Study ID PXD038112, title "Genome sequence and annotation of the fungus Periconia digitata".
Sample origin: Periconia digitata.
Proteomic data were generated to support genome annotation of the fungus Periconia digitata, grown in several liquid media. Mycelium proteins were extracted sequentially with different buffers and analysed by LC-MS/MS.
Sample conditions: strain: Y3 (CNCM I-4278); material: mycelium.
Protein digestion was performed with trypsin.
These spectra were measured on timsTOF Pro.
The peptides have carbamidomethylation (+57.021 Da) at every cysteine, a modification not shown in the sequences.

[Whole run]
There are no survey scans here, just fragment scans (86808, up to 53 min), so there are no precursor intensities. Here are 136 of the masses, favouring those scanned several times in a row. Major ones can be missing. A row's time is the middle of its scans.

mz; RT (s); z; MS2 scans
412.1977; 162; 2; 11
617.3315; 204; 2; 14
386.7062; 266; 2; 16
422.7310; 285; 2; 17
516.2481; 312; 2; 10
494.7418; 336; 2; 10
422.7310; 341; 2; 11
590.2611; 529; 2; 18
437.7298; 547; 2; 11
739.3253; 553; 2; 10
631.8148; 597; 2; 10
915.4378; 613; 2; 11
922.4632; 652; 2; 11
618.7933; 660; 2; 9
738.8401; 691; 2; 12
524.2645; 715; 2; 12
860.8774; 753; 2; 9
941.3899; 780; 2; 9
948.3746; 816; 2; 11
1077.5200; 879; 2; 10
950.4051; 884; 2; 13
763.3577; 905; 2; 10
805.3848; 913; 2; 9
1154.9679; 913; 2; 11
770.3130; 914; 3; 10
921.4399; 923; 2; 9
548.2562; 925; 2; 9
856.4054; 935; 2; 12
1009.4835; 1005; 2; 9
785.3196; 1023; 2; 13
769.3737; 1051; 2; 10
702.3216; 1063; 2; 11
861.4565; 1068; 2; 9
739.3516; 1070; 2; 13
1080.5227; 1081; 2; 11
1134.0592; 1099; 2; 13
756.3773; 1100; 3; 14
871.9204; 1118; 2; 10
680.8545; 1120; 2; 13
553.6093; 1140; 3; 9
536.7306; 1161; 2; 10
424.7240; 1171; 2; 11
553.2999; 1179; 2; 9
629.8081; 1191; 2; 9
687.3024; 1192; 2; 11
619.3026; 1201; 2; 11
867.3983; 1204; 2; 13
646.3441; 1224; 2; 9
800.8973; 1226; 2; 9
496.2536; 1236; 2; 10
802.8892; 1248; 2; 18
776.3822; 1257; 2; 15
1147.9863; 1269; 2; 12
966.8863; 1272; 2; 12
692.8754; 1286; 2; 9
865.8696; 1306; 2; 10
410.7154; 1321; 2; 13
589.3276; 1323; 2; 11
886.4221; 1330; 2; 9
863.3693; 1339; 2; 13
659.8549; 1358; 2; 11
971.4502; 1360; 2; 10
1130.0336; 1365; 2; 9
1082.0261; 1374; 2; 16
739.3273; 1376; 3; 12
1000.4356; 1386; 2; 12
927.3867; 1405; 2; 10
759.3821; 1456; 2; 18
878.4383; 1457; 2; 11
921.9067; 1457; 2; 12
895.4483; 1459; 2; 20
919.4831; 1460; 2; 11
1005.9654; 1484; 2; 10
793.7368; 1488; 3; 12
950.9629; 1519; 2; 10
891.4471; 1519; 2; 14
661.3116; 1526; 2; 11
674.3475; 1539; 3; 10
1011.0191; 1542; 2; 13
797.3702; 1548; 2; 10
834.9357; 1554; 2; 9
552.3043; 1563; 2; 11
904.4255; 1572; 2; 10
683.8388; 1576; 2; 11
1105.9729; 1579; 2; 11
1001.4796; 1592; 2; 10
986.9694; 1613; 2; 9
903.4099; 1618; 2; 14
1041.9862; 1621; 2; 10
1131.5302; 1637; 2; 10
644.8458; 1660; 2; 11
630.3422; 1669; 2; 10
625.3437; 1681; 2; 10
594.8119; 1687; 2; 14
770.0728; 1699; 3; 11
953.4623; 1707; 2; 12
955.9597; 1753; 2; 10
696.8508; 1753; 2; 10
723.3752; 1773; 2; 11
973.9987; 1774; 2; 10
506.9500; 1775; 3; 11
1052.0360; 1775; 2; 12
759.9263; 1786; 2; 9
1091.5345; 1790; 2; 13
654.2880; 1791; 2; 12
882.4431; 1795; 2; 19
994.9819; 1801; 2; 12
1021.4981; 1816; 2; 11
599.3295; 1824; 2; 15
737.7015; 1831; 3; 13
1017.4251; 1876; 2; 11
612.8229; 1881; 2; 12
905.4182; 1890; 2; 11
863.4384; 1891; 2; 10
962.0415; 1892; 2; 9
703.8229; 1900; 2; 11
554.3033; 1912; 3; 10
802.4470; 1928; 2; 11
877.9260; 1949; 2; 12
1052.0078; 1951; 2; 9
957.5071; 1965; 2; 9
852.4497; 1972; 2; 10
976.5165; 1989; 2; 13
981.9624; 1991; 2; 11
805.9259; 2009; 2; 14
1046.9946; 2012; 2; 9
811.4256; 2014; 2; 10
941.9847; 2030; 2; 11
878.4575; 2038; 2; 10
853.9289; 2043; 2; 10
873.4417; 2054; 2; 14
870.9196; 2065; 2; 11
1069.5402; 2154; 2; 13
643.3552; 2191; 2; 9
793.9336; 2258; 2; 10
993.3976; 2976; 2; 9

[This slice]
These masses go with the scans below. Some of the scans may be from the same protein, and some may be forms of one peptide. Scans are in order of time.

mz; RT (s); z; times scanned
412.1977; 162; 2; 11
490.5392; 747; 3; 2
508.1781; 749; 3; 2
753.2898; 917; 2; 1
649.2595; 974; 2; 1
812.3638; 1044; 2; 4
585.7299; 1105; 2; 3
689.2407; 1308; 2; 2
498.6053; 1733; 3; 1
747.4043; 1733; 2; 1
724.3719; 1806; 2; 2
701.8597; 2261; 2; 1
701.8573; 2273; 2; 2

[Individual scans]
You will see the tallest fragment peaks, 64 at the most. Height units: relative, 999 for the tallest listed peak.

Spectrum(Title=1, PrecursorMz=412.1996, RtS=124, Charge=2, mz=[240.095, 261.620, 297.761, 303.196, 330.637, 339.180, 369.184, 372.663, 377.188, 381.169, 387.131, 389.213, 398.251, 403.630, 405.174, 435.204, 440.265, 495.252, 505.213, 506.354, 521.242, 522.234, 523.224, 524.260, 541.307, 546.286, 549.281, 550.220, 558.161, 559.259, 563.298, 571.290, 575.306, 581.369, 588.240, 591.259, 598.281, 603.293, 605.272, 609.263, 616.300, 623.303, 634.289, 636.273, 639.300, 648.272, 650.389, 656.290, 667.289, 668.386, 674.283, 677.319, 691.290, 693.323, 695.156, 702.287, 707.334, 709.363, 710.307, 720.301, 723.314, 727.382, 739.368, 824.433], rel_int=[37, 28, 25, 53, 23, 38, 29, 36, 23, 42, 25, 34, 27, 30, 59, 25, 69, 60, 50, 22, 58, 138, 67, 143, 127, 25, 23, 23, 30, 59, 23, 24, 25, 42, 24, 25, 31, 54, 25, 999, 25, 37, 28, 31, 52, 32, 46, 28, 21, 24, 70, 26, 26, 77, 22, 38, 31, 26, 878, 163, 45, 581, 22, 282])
Call: LTSSEMR 50%
Annotated peaks:
435.204  y3
522.234  y4
261.620  y4++
609.263  y5
710.307  y6
505.213  y4-NH3
591.259  y5-H2O

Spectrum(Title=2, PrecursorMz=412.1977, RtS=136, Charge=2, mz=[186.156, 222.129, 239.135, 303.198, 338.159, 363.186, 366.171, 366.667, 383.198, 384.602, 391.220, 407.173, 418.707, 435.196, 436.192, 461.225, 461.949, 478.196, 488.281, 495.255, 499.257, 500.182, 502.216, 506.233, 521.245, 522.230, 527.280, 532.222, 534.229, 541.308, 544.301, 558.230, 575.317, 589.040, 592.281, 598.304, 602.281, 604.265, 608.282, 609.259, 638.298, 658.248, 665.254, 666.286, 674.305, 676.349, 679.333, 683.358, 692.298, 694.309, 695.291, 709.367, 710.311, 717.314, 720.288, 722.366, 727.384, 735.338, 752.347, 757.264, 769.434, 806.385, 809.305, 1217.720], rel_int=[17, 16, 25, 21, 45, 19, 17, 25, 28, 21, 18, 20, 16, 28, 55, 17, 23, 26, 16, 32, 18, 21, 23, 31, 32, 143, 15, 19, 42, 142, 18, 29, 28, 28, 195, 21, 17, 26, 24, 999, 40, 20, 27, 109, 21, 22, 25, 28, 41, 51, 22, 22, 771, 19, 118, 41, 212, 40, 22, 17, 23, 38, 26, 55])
Call: LTSSEMR 70%
Annotated peaks:
435.196  y3
522.230  y4
609.259  y5
710.311  y6
692.298  y6-H2O

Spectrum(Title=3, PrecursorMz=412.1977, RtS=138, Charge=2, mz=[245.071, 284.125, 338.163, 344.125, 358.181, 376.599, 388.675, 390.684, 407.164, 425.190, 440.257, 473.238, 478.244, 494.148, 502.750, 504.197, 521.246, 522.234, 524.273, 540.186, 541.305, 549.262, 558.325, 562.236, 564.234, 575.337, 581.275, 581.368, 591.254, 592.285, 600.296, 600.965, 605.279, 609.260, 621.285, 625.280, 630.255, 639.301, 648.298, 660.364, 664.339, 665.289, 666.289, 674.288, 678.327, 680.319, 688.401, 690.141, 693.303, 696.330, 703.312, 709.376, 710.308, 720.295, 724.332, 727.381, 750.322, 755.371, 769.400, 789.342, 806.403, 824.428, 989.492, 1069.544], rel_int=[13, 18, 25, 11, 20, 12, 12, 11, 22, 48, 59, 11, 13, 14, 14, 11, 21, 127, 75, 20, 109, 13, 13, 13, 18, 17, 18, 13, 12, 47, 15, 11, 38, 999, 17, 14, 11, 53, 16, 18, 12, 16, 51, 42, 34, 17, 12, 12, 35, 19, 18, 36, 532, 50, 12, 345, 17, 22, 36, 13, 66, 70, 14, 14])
Call: LTSSEMR 40%
Annotated peaks:
522.234  y4
609.260  y5
710.308  y6
591.254  y5-H2O

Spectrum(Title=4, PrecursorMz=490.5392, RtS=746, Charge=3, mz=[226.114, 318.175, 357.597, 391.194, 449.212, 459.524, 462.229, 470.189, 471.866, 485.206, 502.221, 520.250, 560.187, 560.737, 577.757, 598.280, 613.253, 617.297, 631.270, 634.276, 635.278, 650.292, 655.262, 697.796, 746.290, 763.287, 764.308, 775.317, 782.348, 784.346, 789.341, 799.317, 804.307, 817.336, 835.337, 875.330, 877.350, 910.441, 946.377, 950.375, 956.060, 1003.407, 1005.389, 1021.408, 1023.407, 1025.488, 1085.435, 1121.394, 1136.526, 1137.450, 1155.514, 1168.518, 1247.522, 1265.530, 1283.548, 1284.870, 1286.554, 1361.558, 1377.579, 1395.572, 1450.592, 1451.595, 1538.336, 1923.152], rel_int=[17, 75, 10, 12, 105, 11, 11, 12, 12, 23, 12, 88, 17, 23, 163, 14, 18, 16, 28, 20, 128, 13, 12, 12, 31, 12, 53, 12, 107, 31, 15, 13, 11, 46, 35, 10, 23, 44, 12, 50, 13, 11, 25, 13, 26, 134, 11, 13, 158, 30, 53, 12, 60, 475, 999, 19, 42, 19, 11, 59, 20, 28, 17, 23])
Call: GEEEDKFDAMGNK 99%
Annotated peaks:
318.175  y3
449.212  y4
520.250  y5
635.278  y6
782.348  y7
910.441  y8
577.757  y10++
1283.548  y11
560.187  b5
835.337  b7
950.375  b8
1021.408  b9
1265.530  y11-H2O
1395.572  y12-NH3
697.796  y12-H2O++
817.336  b7-H2O
1003.407  b9-H2O
391.194  internal DKF
462.229  internal KFDA

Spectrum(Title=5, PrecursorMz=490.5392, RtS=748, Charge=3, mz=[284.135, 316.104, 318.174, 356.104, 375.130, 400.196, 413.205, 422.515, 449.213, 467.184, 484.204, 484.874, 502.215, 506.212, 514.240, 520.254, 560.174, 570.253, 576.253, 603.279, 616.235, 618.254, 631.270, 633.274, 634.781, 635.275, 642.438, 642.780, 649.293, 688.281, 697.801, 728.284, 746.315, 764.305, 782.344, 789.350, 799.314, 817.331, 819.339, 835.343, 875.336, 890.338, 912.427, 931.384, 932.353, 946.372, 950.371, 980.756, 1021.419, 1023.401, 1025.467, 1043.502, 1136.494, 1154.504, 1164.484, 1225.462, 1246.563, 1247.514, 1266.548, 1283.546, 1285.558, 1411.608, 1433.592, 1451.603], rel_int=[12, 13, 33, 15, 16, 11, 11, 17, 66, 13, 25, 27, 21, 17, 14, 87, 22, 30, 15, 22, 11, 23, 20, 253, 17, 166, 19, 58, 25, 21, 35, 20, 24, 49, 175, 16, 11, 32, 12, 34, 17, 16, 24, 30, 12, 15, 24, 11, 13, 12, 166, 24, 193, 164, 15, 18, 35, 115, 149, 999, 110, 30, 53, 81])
Same precursor as scan 4 and at about the same time. The peaks in common include scan 4's b8, b9, y3, y4, y5, y6, y7 and y11.
Call: GEEEDKFDAMGNK 99%
Annotated peaks:
318.174  y3
449.213  y4
520.254  y5
635.275  y6
782.344  y7
1025.467  y9
1154.504  y10
1283.546  y11
560.174  b5
688.281  b6
835.343  b7
950.371  b8
1021.419  b9
618.254  y6-NH3
1136.494  y10-H2O
633.274  y11-H2O++
697.801  y12-H2O++
817.331  b7-H2O
932.353  b8-H2O
484.874  p-NH3+++
375.130  internal DAMG

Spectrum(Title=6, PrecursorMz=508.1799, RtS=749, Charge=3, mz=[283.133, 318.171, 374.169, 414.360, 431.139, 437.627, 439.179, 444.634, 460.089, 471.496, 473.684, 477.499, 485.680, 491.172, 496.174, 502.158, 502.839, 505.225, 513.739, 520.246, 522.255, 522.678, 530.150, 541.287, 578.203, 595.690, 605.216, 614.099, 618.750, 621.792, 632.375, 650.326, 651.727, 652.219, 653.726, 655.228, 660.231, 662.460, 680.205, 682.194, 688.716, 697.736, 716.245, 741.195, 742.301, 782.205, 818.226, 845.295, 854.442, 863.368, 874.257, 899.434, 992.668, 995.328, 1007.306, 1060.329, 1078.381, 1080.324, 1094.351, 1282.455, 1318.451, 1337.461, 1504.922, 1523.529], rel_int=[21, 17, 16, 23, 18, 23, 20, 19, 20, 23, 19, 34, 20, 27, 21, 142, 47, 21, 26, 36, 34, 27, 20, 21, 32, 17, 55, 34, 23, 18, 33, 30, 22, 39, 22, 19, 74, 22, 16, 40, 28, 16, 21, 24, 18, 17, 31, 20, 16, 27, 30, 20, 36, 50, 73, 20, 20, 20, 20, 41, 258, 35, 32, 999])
Compared with scan 5, this peptide measures about 52.92 Da heavier. Recurring here: that scan's y3 and y5. Shifted by that mass: that scan's b6 to 741.195, y9 to 1078.381.
Call: GEEEDKFDAMGNK, carrying an iron(III) ion in place of three protons (+52.911 Da) at an undetermined site 90%
Annotated peaks:
318.171  y3
520.246  y5
1078.381  y9
741.195  b6
444.634  b7++
688.716  b12++
1318.451  y11-H2O
660.231  y11-NH3++
680.205  b12-NH3++

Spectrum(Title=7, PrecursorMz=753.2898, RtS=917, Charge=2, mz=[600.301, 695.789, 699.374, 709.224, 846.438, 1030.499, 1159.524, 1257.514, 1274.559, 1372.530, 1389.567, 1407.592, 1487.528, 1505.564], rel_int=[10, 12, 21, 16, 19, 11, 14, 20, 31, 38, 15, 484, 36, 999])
Call: KRGEEVFS[+79.9663]DEDD 90%
Annotated peaks:
600.301  b5
699.374  b6
846.438  b7
1257.514  b10
1372.530  b11
709.224  y6-H3PO4
1030.499  b9-H3PO4
1159.524  b10-H3PO4
1274.559  b11-H3PO4
1505.564  p

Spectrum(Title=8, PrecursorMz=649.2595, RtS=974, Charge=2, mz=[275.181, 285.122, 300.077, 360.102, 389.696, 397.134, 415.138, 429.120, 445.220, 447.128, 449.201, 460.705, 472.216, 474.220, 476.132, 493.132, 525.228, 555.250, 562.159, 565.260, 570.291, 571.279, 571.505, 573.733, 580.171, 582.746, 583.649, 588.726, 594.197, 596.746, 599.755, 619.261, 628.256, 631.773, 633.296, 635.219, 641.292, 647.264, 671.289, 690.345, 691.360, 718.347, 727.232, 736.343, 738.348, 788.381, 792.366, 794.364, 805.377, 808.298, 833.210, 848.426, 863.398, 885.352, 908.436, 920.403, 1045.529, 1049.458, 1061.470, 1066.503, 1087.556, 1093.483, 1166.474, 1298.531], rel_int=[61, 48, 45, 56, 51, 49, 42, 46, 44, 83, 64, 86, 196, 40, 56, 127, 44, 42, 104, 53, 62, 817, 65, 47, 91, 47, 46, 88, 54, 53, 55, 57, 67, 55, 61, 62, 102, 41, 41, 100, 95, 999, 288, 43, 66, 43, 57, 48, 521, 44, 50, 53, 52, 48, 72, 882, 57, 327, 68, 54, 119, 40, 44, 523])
Call: RGEEVFSDEDD 99%
Annotated peaks:
493.132  y4
580.171  y5
727.232  y6
472.216  b4
571.279  b5
718.347  b6
805.377  b7
920.403  b8
460.705  b8++
1049.458  b9
525.228  b9++
582.746  b10++
360.102  y3-H2O
562.159  y5-H2O
808.298  y7-H2O
573.733  b10-H2O++
449.201  internal VFSD

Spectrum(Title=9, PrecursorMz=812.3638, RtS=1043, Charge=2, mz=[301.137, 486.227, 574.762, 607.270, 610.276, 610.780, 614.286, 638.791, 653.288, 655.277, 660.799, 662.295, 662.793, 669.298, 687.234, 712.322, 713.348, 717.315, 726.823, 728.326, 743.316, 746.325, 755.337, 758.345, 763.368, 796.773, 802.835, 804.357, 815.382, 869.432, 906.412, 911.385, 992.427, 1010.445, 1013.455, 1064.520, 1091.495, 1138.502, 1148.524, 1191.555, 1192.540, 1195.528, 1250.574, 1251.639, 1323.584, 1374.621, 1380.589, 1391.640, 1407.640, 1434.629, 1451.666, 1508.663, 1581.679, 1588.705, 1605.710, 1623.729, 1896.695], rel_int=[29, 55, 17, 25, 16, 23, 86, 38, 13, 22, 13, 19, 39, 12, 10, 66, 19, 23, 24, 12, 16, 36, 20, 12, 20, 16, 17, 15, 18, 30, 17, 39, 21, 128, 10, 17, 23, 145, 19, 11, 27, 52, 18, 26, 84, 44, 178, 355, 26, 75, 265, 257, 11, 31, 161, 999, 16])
Call: MTPSGHNWVQGQGAGP 99%
Annotated peaks:
486.227  y6
614.286  y7
713.348  y8
1391.640  y14
911.385  b8
1010.445  b9
1138.502  b10
1195.528  b11
1323.584  b12
662.295  b12++
1380.589  b13
1508.663  b15
638.791  y13-H2O++
1374.621  y14-NH3
992.427  b9-H2O
653.288  b12-H2O++
1434.629  b14-NH3
717.315  b14-H2O++
746.325  b15-NH3++
1623.729  p

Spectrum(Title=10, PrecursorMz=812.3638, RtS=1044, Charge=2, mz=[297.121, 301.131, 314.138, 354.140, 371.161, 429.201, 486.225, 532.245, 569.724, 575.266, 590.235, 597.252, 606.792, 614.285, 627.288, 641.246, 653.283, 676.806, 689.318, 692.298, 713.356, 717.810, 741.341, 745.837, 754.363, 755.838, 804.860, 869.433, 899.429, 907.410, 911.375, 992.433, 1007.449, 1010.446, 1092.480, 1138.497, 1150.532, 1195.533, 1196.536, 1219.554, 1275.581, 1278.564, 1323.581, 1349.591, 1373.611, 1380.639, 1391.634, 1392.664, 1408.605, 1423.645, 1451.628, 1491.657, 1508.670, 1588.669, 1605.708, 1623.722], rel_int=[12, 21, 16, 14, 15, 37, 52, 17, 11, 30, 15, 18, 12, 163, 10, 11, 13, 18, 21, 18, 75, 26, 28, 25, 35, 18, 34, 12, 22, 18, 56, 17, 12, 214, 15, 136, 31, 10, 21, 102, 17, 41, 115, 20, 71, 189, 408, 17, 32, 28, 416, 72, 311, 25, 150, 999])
The same precursor as scan 9 and at about the same time. The peaks in common include scan 9's b10, b11, b12, b15, y6, y7, y8 and y14.
Call: MTPSGHNWVQGQGAGP 99%
Annotated peaks:
429.201  y5
486.225  y6
614.285  y7
713.356  y8
899.429  y9
1150.532  y11
1391.634  y14
911.375  b8
1010.446  b9
1138.497  b10
1195.533  b11
1323.581  b12
1451.628  b14
1508.670  b15
597.252  y7-NH3
1373.611  y14-H2O
992.433  b9-H2O
653.283  b12-H2O++
717.810  b14-NH3++
1491.657  b15-NH3
745.837  b15-H2O++
1423.645  a14
1623.722  p

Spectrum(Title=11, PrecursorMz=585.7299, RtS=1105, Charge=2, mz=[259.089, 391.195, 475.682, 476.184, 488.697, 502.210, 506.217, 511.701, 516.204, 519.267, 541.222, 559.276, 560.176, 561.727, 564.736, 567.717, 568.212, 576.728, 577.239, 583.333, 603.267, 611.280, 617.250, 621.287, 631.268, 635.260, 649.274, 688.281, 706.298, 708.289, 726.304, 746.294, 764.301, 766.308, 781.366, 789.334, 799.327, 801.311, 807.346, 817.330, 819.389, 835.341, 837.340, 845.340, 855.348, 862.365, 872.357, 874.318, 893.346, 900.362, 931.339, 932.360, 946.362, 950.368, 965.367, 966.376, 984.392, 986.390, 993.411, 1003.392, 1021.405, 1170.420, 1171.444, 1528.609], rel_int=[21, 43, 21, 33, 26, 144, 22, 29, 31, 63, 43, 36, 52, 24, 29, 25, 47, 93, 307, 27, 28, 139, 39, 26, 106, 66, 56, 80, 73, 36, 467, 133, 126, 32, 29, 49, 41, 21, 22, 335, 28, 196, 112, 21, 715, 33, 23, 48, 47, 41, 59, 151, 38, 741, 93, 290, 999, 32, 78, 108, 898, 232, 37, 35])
Against scan 4, the neutral mass is about 299.15 Da lighter. Recurring here: that scan's b5, b7, b8 and b9. Moved by the same mass: that scan's y8 to 611.280 (y5 here), y11 to 984.392 (y8 here).
Call: GEEEDKFDAM 99%
Annotated peaks:
611.280  y5
726.304  y6
855.348  y7
984.392  y8
560.176  b5
688.281  b6
835.341  b7
950.368  b8
475.682  b8++
1021.405  b9
708.289  y6-H2O
837.340  y7-H2O
966.376  y8-H2O
817.330  b7-H2O
932.360  b8-H2O
1003.392  b9-H2O
807.346  a7
993.411  a9
576.728  p-H2O++
259.089  internal EE
391.195  internal DKF
502.210  internal EEDK
506.217  internal DKFD

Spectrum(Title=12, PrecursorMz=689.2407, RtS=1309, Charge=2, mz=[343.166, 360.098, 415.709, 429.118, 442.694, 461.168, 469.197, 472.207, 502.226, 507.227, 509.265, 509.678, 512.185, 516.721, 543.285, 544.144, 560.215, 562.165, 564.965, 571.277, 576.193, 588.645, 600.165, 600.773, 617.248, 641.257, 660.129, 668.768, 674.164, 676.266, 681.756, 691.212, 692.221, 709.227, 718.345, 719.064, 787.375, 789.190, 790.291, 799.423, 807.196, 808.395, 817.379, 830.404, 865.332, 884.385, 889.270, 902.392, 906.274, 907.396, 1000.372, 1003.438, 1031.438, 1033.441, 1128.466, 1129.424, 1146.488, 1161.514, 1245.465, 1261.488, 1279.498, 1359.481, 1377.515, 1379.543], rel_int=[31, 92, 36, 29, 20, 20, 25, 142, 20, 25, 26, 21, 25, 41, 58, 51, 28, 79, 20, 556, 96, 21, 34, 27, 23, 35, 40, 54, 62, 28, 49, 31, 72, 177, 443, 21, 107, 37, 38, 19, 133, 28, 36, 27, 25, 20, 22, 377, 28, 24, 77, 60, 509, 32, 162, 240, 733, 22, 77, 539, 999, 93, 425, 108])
Against scan 8, this peptide measures about 79.96 Da heavier. Recurring here: that scan's b4, b5 and b6. Shifted by that mass: scan 8's b8 to 1000.372, b9 to 1129.424, y5 to 660.129, y6 to 807.196.
Call: RGEEVFS[+79.9663]DEDD 98%
Annotated peaks:
660.129  y5
807.196  y6
906.274  y7
343.166  b3
472.207  b4
571.277  b5
718.345  b6
1000.372  b8
1129.424  b9
360.098  y3-H2O
562.165  y5-H3PO4
709.227  y6-H3PO4
789.190  y6-H2O
787.375  b7-H3PO4
902.392  b8-H3PO4
1031.438  b9-H3PO4
1146.488  b10-H3PO4
543.285  a5

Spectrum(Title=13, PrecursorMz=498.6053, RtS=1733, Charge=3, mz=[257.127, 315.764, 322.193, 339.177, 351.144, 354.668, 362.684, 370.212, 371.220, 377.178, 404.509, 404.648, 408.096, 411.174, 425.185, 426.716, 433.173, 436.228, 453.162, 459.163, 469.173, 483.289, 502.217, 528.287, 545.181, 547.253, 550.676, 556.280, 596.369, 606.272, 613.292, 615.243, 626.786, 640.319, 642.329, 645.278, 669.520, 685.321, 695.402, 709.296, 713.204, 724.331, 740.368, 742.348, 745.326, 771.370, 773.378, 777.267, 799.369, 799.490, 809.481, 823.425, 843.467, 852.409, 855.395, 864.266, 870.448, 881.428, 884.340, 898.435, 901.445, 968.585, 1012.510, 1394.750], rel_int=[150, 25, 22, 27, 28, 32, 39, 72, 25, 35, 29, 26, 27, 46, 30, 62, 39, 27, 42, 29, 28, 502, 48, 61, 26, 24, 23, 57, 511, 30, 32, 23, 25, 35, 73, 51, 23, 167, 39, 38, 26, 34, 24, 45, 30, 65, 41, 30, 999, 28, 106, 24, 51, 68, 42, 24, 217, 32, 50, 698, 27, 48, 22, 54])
Call: ALHSFEGGVIIITH 99%
Annotated peaks:
257.127  y2
370.212  y3
483.289  y4
596.369  y5
809.481  y8
322.193  b3
556.280  b5
685.321  b6
742.348  b7
799.369  b8
898.435  b9
724.331  b7-H2O
528.287  a5
771.370  a8

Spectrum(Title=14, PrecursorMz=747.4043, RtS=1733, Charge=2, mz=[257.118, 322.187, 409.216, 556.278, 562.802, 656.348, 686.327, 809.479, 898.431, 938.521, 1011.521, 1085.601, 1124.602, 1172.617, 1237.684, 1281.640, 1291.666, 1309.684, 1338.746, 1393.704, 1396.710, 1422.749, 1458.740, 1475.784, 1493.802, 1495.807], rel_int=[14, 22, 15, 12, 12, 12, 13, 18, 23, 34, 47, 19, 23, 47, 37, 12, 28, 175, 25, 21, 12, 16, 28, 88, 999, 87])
The same neutral mass as scan 13, in a different charge state and at about the same time. Recurring here: that scan's b3, b5, b9 and y8.
Call: ALHSFEGGVIIITH 99%
Annotated peaks:
257.118  y2
809.479  y8
938.521  y9
1085.601  y10
1172.617  y11
1309.684  y12
1422.749  y13
322.187  b3
409.216  b4
556.278  b5
898.431  b9
1011.521  b10
1124.602  b11
562.802  b11++
1237.684  b12
1338.746  b13
1291.666  y12-H2O
1493.802  p

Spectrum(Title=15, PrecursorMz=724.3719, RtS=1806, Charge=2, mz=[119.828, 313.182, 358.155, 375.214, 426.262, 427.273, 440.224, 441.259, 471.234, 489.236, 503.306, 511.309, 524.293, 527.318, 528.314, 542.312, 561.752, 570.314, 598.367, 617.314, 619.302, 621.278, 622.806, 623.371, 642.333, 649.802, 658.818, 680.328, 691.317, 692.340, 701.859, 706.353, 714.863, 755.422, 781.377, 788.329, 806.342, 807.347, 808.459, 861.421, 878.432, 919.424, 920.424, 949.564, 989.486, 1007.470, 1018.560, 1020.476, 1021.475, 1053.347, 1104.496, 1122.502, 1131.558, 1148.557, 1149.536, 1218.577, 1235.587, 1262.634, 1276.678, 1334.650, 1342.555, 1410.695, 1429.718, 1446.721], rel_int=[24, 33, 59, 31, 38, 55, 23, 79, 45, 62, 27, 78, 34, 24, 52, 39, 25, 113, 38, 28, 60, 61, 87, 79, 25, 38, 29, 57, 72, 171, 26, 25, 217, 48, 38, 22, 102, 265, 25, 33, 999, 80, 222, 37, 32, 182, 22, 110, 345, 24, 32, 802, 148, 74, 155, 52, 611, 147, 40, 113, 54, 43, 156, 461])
Call: IVLDEPTNYLDR 99%
Annotated peaks:
680.328  y5
781.377  y6
878.432  y7
1007.470  y8
1122.502  y9
561.752  y9++
1235.587  y10
1334.650  y11
570.314  b5
1104.496  y9-H2O
1218.577  y10-NH3
658.818  y11-H2O++
542.312  a5

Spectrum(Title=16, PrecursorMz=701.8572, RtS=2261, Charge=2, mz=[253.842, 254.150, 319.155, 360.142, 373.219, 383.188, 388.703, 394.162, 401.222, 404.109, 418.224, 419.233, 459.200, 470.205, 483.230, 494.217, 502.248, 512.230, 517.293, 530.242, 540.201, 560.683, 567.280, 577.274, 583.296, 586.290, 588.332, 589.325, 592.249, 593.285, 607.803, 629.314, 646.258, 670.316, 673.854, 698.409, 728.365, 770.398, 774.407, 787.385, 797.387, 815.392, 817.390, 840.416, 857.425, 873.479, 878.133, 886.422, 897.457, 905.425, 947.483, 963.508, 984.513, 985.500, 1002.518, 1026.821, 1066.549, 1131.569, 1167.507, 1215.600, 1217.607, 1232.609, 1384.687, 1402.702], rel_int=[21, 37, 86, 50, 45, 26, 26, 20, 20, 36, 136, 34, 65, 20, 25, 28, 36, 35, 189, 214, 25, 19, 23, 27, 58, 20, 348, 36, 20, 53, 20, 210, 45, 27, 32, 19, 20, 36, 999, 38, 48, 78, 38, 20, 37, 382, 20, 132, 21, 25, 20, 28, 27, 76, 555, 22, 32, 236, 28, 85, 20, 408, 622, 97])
Call: GLTEEVWAVVDGK 99%
Annotated peaks:
319.155  y3
418.224  y4
517.293  y5
588.332  y6
774.407  y7
873.479  y8
1002.518  y9
1131.569  y10
1232.609  y11
530.242  b5
629.314  b6
815.392  b7
886.422  b8
985.500  b9
984.513  y9-H2O
1215.600  y11-NH3
607.803  y11-H2O++
254.150  b3-H2O
383.188  b4-H2O
512.230  b5-H2O
797.387  b7-H2O
1066.549  b10-H2O
502.248  a5

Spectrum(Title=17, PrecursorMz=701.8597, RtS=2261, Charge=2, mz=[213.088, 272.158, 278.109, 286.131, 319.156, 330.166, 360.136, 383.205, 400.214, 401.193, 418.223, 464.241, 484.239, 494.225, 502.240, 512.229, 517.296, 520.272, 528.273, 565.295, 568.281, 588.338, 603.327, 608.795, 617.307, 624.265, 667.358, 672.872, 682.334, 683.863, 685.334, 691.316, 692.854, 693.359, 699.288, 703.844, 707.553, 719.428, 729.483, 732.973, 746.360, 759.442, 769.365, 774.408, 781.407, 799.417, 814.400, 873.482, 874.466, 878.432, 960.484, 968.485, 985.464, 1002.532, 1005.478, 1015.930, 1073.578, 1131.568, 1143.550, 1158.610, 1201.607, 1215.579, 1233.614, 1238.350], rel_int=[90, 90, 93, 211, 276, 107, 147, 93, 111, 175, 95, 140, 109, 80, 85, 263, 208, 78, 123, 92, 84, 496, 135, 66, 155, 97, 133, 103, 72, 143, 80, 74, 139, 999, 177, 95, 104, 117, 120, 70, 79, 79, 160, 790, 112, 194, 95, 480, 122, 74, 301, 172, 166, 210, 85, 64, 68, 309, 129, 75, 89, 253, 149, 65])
The same precursor as scan 16 and at about the same time. Recurring here: that scan's y3, y4, y5, y6, y7, y8, y9 and y10.
Call: GLTEEVWAVVDGK 99%
Annotated peaks:
319.156  y3
418.223  y4
517.296  y5
588.338  y6
774.408  y7
873.482  y8
1002.532  y9
1131.568  y10
272.158  b3
400.214  y4-H2O
1215.579  y11-NH3
512.229  b5-H2O
692.854  p-H2O++
693.359  p-NH3++
360.136  internal TEE

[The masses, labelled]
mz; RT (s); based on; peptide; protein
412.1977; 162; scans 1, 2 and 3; LTSSEMR (uncertain); Elongation factor 3 (A0A9W4UFS0), if the peptide is right
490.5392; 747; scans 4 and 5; GEEEDKFDAMGNK; Elongation factor 3 (A0A9W4UFS0)
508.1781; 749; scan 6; GEEEDKFDAMGNK with an iron(III) ion in place of three protons (+52.911 Da) (unlocalised); Elongation factor 3 (A0A9W4UFS0)
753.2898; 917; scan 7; KRGEEVFS[+79.9663]DEDD; Elongation factor 3 (A0A9W4UFS0)
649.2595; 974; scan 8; RGEEVFSDEDD; Elongation factor 3 (A0A9W4UFS0)
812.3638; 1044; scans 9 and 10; MTPSGHNWVQGQGAGP; Elongation factor 3 (A0A9W4UFS0)
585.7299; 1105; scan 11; GEEEDKFDAM; Elongation factor 3 (A0A9W4UFS0)
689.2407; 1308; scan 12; RGEEVFS[+79.9663]DEDD; Elongation factor 3 (A0A9W4UFS0)
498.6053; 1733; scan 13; ALHSFEGGVIIITH; Elongation factor 3 (A0A9W4UFS0)
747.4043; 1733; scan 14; ALHSFEGGVIIITH; Elongation factor 3 (A0A9W4UFS0)
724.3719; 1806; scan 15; IVLDEPTNYLDR; Elongation factor 3 (A0A9W4UFS0)
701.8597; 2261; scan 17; GLTEEVWAVVDGK; Elongation factor 3 (A0A9W4UFS0)
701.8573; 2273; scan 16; GLTEEVWAVVDGK; Elongation factor 3 (A0A9W4UFS0)

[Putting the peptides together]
- Scans 4, 5, 6, 7, 8, 9, 10, 11, 12, 13, 14, 15, 16 and 17: 8 peptides of Elongation factor 3 (PDIGIT_LOCUS7130, A0A9W4UFS0). These scans cover residues 936-947, 956-969, 976-1004, 1010-1022 and 1049-1060 of its 1060 residues. Scans 1, 2 and 3 may belong here too.